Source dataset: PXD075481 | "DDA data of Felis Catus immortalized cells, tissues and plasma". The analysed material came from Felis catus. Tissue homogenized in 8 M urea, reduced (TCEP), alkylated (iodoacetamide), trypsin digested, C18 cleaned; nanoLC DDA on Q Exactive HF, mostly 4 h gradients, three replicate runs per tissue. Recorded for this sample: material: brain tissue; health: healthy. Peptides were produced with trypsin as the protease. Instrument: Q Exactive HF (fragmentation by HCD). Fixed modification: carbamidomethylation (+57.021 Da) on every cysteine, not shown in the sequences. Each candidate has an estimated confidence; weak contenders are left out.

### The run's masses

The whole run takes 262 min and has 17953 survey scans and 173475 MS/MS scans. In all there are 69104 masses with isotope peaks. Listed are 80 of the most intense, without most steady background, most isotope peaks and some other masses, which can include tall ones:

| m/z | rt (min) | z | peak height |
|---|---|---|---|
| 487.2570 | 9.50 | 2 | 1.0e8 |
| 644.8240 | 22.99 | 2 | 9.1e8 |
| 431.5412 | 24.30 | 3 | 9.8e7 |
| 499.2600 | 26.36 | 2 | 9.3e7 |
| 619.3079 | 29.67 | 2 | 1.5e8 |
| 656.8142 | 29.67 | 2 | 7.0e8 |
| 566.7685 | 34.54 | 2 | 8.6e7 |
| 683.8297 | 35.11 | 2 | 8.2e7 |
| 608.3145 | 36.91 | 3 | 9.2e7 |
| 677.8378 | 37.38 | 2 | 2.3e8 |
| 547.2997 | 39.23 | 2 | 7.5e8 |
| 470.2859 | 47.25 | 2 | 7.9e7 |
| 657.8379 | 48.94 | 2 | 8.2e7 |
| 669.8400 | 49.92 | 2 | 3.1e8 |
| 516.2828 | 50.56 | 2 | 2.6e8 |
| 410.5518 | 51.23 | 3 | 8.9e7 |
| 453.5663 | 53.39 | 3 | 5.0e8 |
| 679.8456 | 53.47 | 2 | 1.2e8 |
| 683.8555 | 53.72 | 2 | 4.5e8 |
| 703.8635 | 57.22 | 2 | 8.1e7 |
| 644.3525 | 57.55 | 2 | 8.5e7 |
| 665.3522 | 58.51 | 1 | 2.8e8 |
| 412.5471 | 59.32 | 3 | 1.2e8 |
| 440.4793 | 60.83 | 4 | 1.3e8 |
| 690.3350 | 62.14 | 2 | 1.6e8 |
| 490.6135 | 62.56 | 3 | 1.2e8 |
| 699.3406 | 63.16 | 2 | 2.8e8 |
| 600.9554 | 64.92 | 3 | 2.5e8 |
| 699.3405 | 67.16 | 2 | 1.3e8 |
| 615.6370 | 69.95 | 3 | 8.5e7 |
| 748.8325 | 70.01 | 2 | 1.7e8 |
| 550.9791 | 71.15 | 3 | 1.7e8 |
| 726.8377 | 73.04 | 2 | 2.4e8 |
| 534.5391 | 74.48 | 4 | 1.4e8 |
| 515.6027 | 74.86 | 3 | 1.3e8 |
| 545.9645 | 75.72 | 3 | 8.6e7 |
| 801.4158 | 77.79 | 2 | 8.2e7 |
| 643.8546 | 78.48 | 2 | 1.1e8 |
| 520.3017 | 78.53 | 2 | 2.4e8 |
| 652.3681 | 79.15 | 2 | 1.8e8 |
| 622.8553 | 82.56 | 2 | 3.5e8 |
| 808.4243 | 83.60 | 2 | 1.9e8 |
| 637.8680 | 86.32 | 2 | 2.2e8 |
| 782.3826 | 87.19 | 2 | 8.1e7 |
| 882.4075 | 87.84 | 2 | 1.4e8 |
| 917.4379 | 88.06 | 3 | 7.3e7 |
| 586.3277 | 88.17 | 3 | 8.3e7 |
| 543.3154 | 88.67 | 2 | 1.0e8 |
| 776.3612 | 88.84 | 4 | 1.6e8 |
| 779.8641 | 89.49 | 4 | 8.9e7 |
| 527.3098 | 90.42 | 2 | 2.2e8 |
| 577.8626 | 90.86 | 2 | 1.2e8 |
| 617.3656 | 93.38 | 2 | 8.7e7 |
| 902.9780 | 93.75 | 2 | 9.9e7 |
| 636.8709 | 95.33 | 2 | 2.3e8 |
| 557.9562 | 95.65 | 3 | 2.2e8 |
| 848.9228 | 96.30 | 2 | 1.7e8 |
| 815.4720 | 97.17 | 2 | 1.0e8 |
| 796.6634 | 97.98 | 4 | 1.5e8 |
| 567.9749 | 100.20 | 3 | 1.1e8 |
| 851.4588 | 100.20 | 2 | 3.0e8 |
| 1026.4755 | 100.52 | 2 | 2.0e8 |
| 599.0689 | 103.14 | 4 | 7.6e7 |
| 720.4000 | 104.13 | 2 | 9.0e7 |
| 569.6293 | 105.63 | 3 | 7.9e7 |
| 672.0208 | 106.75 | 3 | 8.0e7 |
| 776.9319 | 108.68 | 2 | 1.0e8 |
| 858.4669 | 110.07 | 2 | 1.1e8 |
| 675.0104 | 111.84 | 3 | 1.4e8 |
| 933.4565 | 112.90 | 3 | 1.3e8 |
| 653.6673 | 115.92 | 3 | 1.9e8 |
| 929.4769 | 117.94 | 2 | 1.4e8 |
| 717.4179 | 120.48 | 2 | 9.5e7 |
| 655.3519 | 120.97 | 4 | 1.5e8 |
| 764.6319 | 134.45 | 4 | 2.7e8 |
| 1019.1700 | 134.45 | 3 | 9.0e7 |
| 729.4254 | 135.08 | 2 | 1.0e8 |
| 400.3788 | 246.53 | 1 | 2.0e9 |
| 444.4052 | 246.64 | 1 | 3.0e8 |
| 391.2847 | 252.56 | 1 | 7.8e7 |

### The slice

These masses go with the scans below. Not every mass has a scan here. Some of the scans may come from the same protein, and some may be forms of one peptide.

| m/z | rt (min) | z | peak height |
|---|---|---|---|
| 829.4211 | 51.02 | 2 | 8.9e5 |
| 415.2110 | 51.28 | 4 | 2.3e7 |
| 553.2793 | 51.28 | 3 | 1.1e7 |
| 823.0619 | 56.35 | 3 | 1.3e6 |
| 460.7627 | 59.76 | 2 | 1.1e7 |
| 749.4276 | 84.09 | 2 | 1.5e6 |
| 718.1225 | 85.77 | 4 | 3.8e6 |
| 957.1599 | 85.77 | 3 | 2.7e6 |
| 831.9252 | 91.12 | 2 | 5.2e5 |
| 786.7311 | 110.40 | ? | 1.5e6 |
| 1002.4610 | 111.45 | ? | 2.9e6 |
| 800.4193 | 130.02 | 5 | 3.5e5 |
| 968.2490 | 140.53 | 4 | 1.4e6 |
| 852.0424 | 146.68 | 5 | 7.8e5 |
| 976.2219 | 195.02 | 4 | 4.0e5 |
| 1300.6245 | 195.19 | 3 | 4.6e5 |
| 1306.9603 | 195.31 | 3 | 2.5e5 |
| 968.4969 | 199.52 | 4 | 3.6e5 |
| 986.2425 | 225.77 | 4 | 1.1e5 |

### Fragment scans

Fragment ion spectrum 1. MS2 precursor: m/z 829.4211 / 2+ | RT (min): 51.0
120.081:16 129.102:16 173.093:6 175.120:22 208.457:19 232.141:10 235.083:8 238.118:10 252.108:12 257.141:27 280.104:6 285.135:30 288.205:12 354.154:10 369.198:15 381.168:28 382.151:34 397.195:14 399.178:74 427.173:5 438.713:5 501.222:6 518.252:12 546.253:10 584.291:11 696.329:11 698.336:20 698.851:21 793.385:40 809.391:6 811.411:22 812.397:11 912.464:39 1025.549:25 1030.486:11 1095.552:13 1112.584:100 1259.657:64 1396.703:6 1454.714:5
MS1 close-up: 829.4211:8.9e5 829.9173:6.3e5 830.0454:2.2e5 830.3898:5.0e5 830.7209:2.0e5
Explained peaks: 120.081 -> imm. F; 175.120 -> y1; 232.141 -> y2; 252.108 -> int NH; 257.141 -> int HF-CO; 285.135 -> int HF; 369.198 -> y3; 381.168 -> b3-H2O; 382.151 -> b3-NH3; 399.178 -> b3; 518.252 -> a4; 546.253 -> b4; 584.291 -> y5; 698.336 -> y6; 698.851 -> y12++; 811.411 -> y7; 912.464 -> y8; 1025.549 -> y9; 1095.552 -> y10-NH3; 1112.584 -> y10; 1259.657 -> y11; 1396.703 -> y12
Proposed peptide: FNHFSLTLNTNHGR - high, 99%

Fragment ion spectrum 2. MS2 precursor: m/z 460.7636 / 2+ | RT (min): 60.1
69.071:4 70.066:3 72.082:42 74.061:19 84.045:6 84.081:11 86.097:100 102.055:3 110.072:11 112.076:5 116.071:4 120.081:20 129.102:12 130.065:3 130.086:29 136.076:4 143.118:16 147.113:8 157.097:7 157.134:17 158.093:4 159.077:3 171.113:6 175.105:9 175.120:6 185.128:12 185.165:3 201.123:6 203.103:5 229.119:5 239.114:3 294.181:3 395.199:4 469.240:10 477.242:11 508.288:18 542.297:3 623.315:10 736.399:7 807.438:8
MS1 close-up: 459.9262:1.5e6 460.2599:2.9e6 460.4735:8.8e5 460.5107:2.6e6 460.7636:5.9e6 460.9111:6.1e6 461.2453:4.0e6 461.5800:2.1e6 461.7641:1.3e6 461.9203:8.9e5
Explained peaks: 86.097 -> imm. L/I; 136.076 -> imm. Y; 143.118 -> int LG-CO; 157.134 -> a2; 158.093 -> y1-NH3; 171.113 -> int LG; 175.120 -> y1; 185.128 -> b2; 201.123 -> int ID-CO; 229.119 -> int ID; 508.288 -> y4; 623.315 -> y5; 736.399 -> y6; 807.438 -> y7
Proposed peptide: IAIDLGYR - high, 99%

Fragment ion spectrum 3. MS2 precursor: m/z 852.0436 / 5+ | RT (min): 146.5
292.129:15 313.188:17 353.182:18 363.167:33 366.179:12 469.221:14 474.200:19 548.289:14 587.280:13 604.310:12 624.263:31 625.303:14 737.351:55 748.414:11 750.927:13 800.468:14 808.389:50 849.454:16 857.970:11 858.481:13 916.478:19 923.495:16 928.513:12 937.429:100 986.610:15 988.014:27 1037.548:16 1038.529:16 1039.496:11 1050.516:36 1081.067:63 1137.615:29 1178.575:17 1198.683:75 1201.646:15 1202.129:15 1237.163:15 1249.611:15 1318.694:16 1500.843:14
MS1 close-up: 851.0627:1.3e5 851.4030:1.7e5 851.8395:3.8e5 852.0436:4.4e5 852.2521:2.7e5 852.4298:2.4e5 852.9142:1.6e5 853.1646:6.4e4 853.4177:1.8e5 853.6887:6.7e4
Explained peaks: 292.129 -> int QY; 313.188 -> int LQA; 363.167 -> int QYA; 366.179 -> b3; 469.221 -> b8++; 624.263 -> b5; 625.303 -> b11++; 737.351 -> b6; 750.927 -> y14++; 800.468 -> y15++; 808.389 -> b7; 849.454 -> y16-NH3++; 857.970 -> y16++; 923.495 -> y17++; 937.429 -> b8; 986.610 -> y9; 988.014 -> y18++; 1037.548 -> y19++; 1038.529 -> b18-H2O++; 1050.516 -> b9; 1081.067 -> y20++; 1137.615 -> y21++; 1178.575 -> b10; 1198.683 -> y11; 1201.646 -> y22++; 1237.163 -> y23++; 1249.611 -> b11; 1318.694 -> y24++; 1500.843 -> y14
Proposed peptide: VHEEEIAELQAQIQYAQISVEMDVSSKPDLSAALKDIR at M+2 - fairly high, 90%

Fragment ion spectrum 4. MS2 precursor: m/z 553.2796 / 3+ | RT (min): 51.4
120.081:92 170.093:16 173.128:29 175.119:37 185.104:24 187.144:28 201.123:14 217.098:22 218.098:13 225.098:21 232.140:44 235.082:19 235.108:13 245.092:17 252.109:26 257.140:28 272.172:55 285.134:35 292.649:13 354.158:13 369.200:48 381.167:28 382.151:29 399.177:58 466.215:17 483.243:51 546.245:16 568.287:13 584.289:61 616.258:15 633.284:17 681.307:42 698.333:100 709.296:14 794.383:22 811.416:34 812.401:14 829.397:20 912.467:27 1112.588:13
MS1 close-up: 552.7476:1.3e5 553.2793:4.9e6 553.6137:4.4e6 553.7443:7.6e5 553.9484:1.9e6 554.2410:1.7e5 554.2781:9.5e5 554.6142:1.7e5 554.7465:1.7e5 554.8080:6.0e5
The same neutral mass as scan 1, in a different charge state and at about the same time. The peaks in common include that scan's y1, y2, y3, y5, y6, y7, y8 and y10.
Explained peaks: 120.081 -> imm. F; 173.128 -> int SL-CO; 175.119 -> y1; 185.104 -> y3++; 201.123 -> int SL; 217.098 -> int FS-H2O; 232.140 -> y2; 235.108 -> int FS; 245.092 -> b2-NH3; 252.109 -> int NH; 257.140 -> int HF-CO; 285.134 -> int HF; 292.649 -> y5++; 369.200 -> y3; 381.167 -> b3-H2O; 382.151 -> b3-NH3; 399.177 -> b3; 466.215 -> y4-NH3; 483.243 -> y4; 546.245 -> b4; 584.289 -> y5; 616.258 -> b5-NH3; 633.284 -> b5; 681.307 -> y6-NH3; 698.333 -> y6; 811.416 -> y7; 829.397 -> b7-H2O; 912.467 -> y8; 1112.588 -> y10
Proposed peptide: FNHFSLTLNTNHGR - high, 99%

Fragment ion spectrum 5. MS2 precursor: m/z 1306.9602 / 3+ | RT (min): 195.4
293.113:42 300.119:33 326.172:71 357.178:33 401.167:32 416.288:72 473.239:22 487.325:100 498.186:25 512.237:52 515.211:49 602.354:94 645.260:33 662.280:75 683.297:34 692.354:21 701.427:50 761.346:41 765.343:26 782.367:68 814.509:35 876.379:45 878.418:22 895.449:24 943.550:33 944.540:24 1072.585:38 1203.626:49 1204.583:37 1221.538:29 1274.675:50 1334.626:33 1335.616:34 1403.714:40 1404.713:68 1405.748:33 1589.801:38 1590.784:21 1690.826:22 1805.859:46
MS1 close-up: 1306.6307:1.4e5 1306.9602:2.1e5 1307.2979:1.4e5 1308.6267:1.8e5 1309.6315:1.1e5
Explained peaks: 293.113 -> b2; 326.172 -> int PLD; 357.178 -> int DAGL; 416.288 -> y4; 473.239 -> int FPLD; 487.325 -> y5; 512.237 -> int PLDGE; 602.354 -> y6; 701.427 -> y7; 765.343 -> b6; 814.509 -> y8; 943.550 -> y9; 1072.585 -> y10; 1203.626 -> y11; 1221.538 -> b11; 1274.675 -> y12; 1334.626 -> b12; 1403.714 -> y13; 1404.713 -> y13 isotope; 1589.801 -> y14; 1690.826 -> y15; 1805.859 -> y16
Proposed peptide: EYFPLDGEGNVIP(ox)SDTNFVDTWEAMEELVDAGLVK at M+3 - high, 99%

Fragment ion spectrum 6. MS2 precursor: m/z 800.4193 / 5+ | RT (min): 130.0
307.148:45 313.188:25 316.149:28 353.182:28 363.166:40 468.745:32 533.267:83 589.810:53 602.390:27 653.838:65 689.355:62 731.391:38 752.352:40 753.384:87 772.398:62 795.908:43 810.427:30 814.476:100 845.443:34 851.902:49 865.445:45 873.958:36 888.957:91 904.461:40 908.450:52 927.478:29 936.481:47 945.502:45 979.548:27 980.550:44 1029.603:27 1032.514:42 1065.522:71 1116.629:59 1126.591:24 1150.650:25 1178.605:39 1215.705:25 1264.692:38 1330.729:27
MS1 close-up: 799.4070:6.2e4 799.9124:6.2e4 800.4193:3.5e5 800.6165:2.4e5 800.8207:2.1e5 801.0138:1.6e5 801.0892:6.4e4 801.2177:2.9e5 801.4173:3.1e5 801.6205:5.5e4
Explained peaks: 313.188 -> int LQA; 316.149 -> int SVE; 363.166 -> int QYA; 468.745 -> b8++; 533.267 -> b9++; 589.810 -> b10++; 602.390 -> y6; 653.838 -> b11++; 689.355 -> b12++; 731.391 -> y14++; 752.352 -> b6; 753.384 -> b13++; 795.908 -> y15++; 814.476 -> y8; 845.443 -> y16++; 865.445 -> b7; 873.958 -> b15++; 888.957 -> y17++; 936.481 -> b8; 945.502 -> y18++; 1029.603 -> y10; 1065.522 -> b9; 1116.629 -> y11; 1126.591 -> y21++; 1178.605 -> b10; 1215.705 -> y12; 1330.729 -> y13
Proposed peptide: KVHEEEIAELQAQIQYAQISVEMDVSSKPDLSAALK - high, 99%

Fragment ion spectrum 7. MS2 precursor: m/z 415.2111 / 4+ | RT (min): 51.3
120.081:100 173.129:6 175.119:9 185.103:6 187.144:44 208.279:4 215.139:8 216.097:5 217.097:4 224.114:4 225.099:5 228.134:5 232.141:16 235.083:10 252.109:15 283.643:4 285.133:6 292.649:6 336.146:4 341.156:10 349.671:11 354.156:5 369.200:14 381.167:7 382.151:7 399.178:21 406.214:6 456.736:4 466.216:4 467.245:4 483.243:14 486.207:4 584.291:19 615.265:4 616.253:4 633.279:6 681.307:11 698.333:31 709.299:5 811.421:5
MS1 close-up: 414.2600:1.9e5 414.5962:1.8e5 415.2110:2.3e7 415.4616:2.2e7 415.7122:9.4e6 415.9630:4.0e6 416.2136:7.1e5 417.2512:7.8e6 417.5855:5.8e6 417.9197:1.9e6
Same neutral mass as scan 4, at another charge and at about the same time. Recurring here: that scan's y2, y3, y3++, y4, y5, y5++, y6 and y7.
Explained peaks: 120.081 -> imm. F; 175.119 -> y1; 185.103 -> y3++; 187.144 -> int LT-CO; 215.139 -> int LT; 216.097 -> int NT; 224.114 -> int NH-CO; 228.134 -> int LN; 232.141 -> y2; 252.109 -> int NH; 283.643 -> y5-H2O++; 285.133 -> int HF; 292.649 -> y5++; 341.156 -> y6-NH3++; 349.671 -> y6++; 369.200 -> y3; 381.167 -> b3-H2O; 382.151 -> b3-NH3; 399.178 -> b3; 406.214 -> y7++; 456.736 -> y8++; 466.216 -> y4-NH3; 483.243 -> y4; 486.207 -> int NHFS; 584.291 -> y5; 615.265 -> b5-H2O; 616.253 -> b5-NH3; 633.279 -> b5; 681.307 -> y6-NH3; 698.333 -> y6; 811.421 -> y7
Proposed peptide: FNHFSLTLNTNHGR - high, 99%

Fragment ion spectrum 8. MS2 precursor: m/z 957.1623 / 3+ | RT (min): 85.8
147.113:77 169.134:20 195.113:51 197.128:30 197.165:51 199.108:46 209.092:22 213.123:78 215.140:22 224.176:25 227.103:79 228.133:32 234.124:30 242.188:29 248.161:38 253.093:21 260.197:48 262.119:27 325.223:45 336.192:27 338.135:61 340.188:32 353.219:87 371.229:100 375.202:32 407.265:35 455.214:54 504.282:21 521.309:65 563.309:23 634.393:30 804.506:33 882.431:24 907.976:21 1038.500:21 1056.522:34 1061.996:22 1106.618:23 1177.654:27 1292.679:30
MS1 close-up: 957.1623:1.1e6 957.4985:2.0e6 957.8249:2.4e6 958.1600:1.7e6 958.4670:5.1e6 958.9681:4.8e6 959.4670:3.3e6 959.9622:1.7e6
Explained peaks: 147.113 -> y1; 169.134 -> int PV-CO; 197.128 -> int PV; 199.108 -> int EP-CO; 209.092 -> int EP-H2O; 224.176 -> b2-H2O; 227.103 -> int EP; 228.133 -> int IN; 234.124 -> int NF-CO; 242.188 -> b2; 253.093 -> int HD; 260.197 -> y2; 262.119 -> int NF; 340.188 -> int IEP; 353.219 -> b3-H2O; 371.229 -> b3; 375.202 -> int INF; 407.265 -> y3; 455.214 -> int PELD; 504.282 -> y4-NH3; 521.309 -> y4; 634.393 -> y5; 804.506 -> y7; 882.431 -> b17++; 1038.500 -> b10-H2O; 1056.522 -> b10; 1061.996 -> b21++; 1106.618 -> y10; 1177.654 -> y11; 1292.679 -> y12
Proposed peptide: KIEPELDGSSPVTSHDASTNGLINFIK - high, 99%

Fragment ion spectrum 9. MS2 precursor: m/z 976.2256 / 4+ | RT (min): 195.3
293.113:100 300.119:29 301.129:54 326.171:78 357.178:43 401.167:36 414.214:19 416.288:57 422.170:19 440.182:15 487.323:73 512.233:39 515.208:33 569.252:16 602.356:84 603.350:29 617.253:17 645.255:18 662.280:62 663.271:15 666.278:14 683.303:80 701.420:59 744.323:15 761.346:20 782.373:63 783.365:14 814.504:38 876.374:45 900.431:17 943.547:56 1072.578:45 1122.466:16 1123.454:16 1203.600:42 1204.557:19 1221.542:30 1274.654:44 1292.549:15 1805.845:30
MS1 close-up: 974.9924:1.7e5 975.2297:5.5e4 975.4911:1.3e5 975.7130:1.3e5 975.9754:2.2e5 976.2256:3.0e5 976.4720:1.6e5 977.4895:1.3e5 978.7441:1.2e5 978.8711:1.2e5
Explained peaks: 293.113 -> b2; 300.119 -> int PSD; 326.171 -> int PLD; 357.178 -> int DAGL; 401.167 -> int PSDT; 416.288 -> y4; 422.170 -> b3-H2O; 440.182 -> b3; 487.323 -> y5; 512.233 -> int PLDGE; 515.208 -> int PSDTN; 602.356 -> y6; 662.280 -> int PSDTNF; 701.420 -> y7; 814.504 -> y8; 943.547 -> y9; 1072.578 -> y10; 1122.466 -> b10; 1221.542 -> b11; 1274.654 -> y12; 1805.845 -> y16
Proposed peptide: EYFPLDGEGNVIPSDTNFVDTWEAMEELVDAGLVK at M+2 - medium, 75% or EYFPLDGEGNVIPSDTN(deam)FVDTWEAMEELVDAGLVK at M+1 - very low, 10%

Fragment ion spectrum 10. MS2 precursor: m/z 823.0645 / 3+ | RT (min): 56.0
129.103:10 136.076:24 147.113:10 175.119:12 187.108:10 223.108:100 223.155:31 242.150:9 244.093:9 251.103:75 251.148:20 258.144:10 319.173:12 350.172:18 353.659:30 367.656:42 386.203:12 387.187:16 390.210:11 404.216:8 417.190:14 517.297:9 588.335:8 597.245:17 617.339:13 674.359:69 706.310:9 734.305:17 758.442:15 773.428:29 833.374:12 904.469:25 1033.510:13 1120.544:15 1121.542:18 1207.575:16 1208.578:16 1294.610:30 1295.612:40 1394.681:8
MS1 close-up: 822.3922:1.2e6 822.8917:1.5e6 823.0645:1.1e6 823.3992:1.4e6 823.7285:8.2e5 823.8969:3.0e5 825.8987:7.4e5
Explained peaks: 129.103 -> y1-H2O; 136.076 -> imm. Y; 147.113 -> y1; 223.155 -> a2; 242.150 -> int GLA; 251.148 -> b2; 258.144 -> y2-H2O; 367.656 -> b6++; 386.203 -> y3-H2O; 387.187 -> y3-NH3; 404.216 -> y3; 417.190 -> b7++; 517.297 -> y4; 588.335 -> y5; 597.245 -> b5; 706.310 -> a6; 734.305 -> b6; 758.442 -> y7; 833.374 -> b7
Proposed peptide: HIDCAHVYQNENEVGLAIQEK - fairly high, 90%
Likely interfering peptide: SYVSSSEMVGGGLASGR, 2+, precursor 822.39. Ions: 175.119 -> y1; 251.103 -> b2; 319.173 -> y3; 350.172 -> b3; 390.210 -> y4; 617.339 -> y7; 674.359 -> y8; 773.428 -> y9; 904.469 -> y10; 1033.510 -> y11; 1120.544 -> y12; 1207.575 -> y13; 1294.610 -> y14

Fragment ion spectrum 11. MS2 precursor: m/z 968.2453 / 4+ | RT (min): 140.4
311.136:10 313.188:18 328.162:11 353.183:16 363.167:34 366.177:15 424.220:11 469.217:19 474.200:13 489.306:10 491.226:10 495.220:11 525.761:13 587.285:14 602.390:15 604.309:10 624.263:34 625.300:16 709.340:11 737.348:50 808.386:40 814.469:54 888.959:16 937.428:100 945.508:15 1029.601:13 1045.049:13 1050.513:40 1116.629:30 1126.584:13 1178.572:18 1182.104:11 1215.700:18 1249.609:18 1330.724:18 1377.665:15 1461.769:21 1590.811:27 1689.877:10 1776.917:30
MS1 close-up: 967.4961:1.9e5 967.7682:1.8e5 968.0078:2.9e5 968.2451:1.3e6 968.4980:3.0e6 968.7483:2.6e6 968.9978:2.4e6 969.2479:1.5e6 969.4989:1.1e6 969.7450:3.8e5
Relative to scan 6, this peptide measures about 128.11 Da lighter. The peaks in common include scan 6's y8, y10, y11, y12, y13, y17++, y18++ and y21++. Moved by the same mass, divided by the ion's charge: that scan's b7 to 737.348 (b6 here), b8 to 808.386 (b7 here), b9 to 937.428 (b8 here), b9++ to 469.217 (b8++ here), b10 to 1050.513 (b9 here).
Explained peaks: 313.188 -> int LQA; 328.162 -> int QAQ; 363.167 -> int QYA; 366.177 -> b3; 469.217 -> b8++; 489.306 -> y5; 491.226 -> int QYAQ; 495.220 -> b4; 525.761 -> b9++; 602.390 -> y6; 624.263 -> b5; 737.348 -> b6; 808.386 -> b7; 814.469 -> y8; 888.959 -> y17++; 937.428 -> b8; 945.508 -> y18++; 1029.601 -> y10; 1045.049 -> y20++; 1050.513 -> b9; 1116.629 -> y11; 1126.584 -> y21++; 1178.572 -> b10; 1182.104 -> y22-NH3++; 1215.700 -> y12; 1249.609 -> b11; 1330.724 -> y13; 1377.665 -> b12; 1461.769 -> y14; 1590.811 -> y15; 1689.877 -> y16; 1776.917 -> y17
Proposed peptide: VHEEEIAELQAQIQYAQISVEMDVSSKPDLSAALK - high, 99%

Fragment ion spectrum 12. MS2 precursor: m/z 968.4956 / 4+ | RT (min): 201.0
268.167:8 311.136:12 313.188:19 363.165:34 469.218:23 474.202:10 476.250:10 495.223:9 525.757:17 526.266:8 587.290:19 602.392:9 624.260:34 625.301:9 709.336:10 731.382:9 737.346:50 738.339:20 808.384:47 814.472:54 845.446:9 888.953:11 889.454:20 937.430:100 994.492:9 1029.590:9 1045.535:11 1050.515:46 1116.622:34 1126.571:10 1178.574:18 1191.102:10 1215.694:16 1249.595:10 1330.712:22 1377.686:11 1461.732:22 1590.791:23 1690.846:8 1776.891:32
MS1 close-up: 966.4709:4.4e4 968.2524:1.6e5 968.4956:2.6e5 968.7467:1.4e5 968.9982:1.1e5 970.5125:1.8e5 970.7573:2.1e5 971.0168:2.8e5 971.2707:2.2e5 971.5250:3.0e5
Explained peaks: 313.188 -> int LQA; 363.165 -> int QYA; 469.218 -> b8++; 476.250 -> int IQYA; 495.223 -> b4; 525.757 -> b9++; 602.392 -> y6; 624.260 -> b5; 625.301 -> b11++; 731.382 -> y14++; 737.346 -> b6; 808.384 -> b7; 814.472 -> y8; 845.446 -> y16++; 888.953 -> y17++; 889.454 -> y17++ isotope; 937.430 -> b8; 1029.590 -> y10; 1050.515 -> b9; 1116.622 -> y11; 1126.571 -> y21++; 1178.574 -> b10; 1215.694 -> y12; 1249.595 -> b11; 1330.712 -> y13; 1377.686 -> b12; 1590.791 -> y15; 1776.891 -> y17
Proposed peptide: VHEEEIAELQAQIQYAQISVEMDVSSKPDLSAALK at M+1 - low, 55% or VHEEEIAELQAQIQ(deam)YAQISVEMDVSSKPDLSAALK - very low, 15% or VHEEEIAELQAQIQYAQ(deam)ISVEMDVSSKPDLSAALK - very low, 15%

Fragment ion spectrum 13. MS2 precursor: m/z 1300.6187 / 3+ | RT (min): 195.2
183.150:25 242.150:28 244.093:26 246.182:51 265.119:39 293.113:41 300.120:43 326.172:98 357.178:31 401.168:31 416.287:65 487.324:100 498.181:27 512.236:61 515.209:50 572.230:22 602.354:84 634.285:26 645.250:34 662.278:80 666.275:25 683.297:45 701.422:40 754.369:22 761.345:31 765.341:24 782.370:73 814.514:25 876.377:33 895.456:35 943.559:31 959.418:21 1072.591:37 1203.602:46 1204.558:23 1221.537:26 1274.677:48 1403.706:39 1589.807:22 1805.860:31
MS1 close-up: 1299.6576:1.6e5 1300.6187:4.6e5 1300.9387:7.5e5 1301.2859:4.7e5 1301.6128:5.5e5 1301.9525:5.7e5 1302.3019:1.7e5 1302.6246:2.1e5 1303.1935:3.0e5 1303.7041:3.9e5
Explained peaks: 242.150 -> int AGL; 244.093 -> int GEG; 246.182 -> y2; 265.119 -> a2; 293.113 -> b2; 300.120 -> int PSD; 326.172 -> int PLD; 357.178 -> int DAGL; 401.168 -> int PSDT; 416.287 -> y4; 487.324 -> y5; 512.236 -> int PLDGE; 515.209 -> int PSDTN; 602.354 -> y6; 662.278 -> int PSDTNF; 701.422 -> y7; 765.341 -> b6; 814.514 -> y8; 943.559 -> y9; 1072.591 -> y10; 1221.537 -> b11; 1274.677 -> y12; 1403.706 -> y13; 1589.807 -> y14; 1805.860 -> y16
Proposed peptide: EYFPLDGEGNVIPSDTNFVDTWEAMEELVDAGLVK - fairly high, 90%

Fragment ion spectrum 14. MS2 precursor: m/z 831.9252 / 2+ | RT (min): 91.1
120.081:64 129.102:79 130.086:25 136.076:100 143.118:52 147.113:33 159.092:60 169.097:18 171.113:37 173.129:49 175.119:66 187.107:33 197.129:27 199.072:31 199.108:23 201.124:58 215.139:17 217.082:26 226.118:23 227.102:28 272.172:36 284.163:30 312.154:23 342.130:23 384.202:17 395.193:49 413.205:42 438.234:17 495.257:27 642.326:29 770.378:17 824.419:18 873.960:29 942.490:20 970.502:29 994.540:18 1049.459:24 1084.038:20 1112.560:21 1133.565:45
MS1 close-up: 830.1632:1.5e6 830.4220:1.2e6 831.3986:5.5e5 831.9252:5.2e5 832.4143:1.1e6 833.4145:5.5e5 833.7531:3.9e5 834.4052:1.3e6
Explained peaks: 120.081 -> imm. F; 129.102 -> y1-H2O; 130.086 -> y1-NH3; 136.076 -> imm. Y; 147.113 -> y1; 197.129 -> int IT-H2O; 199.072 -> b2-H2O; 201.124 -> y2-NH3; 215.139 -> int IT; 217.082 -> b2; 312.154 -> b3-H2O; 413.205 -> b4-H2O; 438.234 -> y4; 495.257 -> y5; 642.326 -> y6; 770.378 -> y7; 970.502 -> y9; 1133.565 -> y10
Proposed peptide: ESITVYSLQFGGYAK - high, 99%

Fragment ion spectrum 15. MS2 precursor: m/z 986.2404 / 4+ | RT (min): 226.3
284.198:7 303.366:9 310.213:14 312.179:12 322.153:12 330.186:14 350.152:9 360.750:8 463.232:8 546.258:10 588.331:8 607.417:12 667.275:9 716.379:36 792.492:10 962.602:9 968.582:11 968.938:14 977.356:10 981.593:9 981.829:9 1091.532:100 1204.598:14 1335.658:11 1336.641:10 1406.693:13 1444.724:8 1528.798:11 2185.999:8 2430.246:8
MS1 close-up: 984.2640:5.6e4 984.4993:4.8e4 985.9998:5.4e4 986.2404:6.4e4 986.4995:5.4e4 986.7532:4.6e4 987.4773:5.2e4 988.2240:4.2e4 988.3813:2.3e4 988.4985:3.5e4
Explained peaks: 284.198 -> int LLG; 310.213 -> int PVL; 312.179 -> y2; 322.153 -> int WY-CO; 350.152 -> int WY; 463.232 -> int IWY; 546.258 -> y8++; 588.331 -> y4; 607.417 -> int PVLLAL; 667.275 -> int PYDQY; 716.379 -> y5; 792.492 -> b8; 962.602 -> b10; 1091.532 -> y8; 1204.598 -> y9; 1335.658 -> y10; 1406.693 -> y11
Proposed peptide: NAPVLLALLGIWYINCFGCETQAMLPYDQYLHR at M+2 - low, 55% or NAPVLLALLGIWYIN(deam)CFGCETQAMLPYDQYLHR at M+1 - very low, 25% or NAPVLLALLGIWYINCFGCETQ(deam)AMLPYDQYLHR at M+1 - very low, 5%

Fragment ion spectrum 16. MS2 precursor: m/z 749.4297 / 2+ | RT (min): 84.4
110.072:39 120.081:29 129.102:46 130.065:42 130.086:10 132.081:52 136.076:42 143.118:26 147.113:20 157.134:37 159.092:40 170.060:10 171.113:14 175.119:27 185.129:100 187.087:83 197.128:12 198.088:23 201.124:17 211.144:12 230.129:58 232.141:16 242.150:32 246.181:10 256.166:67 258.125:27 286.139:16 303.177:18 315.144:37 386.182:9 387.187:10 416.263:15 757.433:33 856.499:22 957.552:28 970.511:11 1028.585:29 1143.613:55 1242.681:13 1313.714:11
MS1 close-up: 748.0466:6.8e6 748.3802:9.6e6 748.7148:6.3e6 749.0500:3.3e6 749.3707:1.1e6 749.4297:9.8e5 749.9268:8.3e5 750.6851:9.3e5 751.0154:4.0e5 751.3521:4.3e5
Explained peaks: 157.134 -> a2; 175.119 -> y1; 185.129 -> b2; 232.141 -> y2; 242.150 -> int AAV; 256.166 -> b3; 286.139 -> int AVD; 303.177 -> y3; 387.187 -> int VDAT; 416.263 -> y4; 757.433 -> y7; 856.499 -> y8; 957.552 -> y9; 1028.585 -> y10; 1143.613 -> y11; 1242.681 -> y12; 1313.714 -> y13
Proposed peptide: LAAVDATVNQVLAGR - high, 99%

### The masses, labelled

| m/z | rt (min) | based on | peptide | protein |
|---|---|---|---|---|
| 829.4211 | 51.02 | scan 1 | FNHFSLTLNTNHGR | GPI |
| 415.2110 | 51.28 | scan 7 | FNHFSLTLNTNHGR | GPI |
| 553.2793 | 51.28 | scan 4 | FNHFSLTLNTNHGR | GPI |
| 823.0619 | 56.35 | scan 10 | HIDCAHVYQNENEVGLAIQEK | AKR1B1 |
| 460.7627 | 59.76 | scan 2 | IAIDLGYR | AKR1B1 |
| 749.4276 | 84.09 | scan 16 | LAAVDATVNQVLAGR | PDIA6 |
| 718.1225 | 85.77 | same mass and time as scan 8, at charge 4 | KIEPELDGSSPVTSHDASTNGLINFIK | GPI |
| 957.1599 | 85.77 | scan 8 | KIEPELDGSSPVTSHDASTNGLINFIK | GPI |
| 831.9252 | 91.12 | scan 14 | ESITVYSLQFGGYAK | HEBP1 |
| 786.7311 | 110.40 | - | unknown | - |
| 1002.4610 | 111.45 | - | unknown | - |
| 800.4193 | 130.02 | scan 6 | KVHEEEIAELQAQIQYAQISVEMDVSSKPDLSAALK | NEFL |
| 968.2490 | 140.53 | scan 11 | VHEEEIAELQAQIQYAQISVEMDVSSKPDLSAALK | NEFL |
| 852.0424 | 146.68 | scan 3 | VHEEEIAELQAQIQYAQISVEMDVSSKPDLSAALKDIR at M+2 | NEFL |
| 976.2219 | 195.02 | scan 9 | EYFPLDGEGNVIPSDTNFVDTWEAMEELVDAGLVK at M+2 (uncertain) | AKR1B1 |
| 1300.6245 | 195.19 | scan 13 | EYFPLDGEGNVIPSDTNFVDTWEAMEELVDAGLVK | AKR1B1 |
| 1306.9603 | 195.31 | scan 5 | EYFPLDGEGNVIP(ox)SDTNFVDTWEAMEELVDAGLVK at M+3 | AKR1B1 |
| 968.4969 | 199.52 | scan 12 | VHEEEIAELQAQIQYAQISVEMDVSSKPDLSAALK at M+1 (modification uncertain) | NEFL |
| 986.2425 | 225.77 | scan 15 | NAPVLLALLGIWYINCFGCETQAMLPYDQYLHR at M+2 (uncertain) | GPI |

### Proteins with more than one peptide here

- Scans 1, 4, 7, 8 and 15: 3 peptides of Glucose-6-phosphate isomerase (GPI, A0ABI7XMM7). These scans cover residues 117-130, 395-427 and 604-630 of its 638 residues.
- Scans 2, 5, 9, 10 and 13: 3 peptides of NADP-dependent oxidoreductase domain-containing protein (AKR1B1, A0ABI7WVV1). These scans cover residues 34-62 and 121-155 of its 339 residues.
- Scans 3, 6, 11 and 12: 3 peptides of Neurofilament light polypeptide (NEFL, A0ABI7YWN3). These scans cover residues 246-284 of its 564 residues.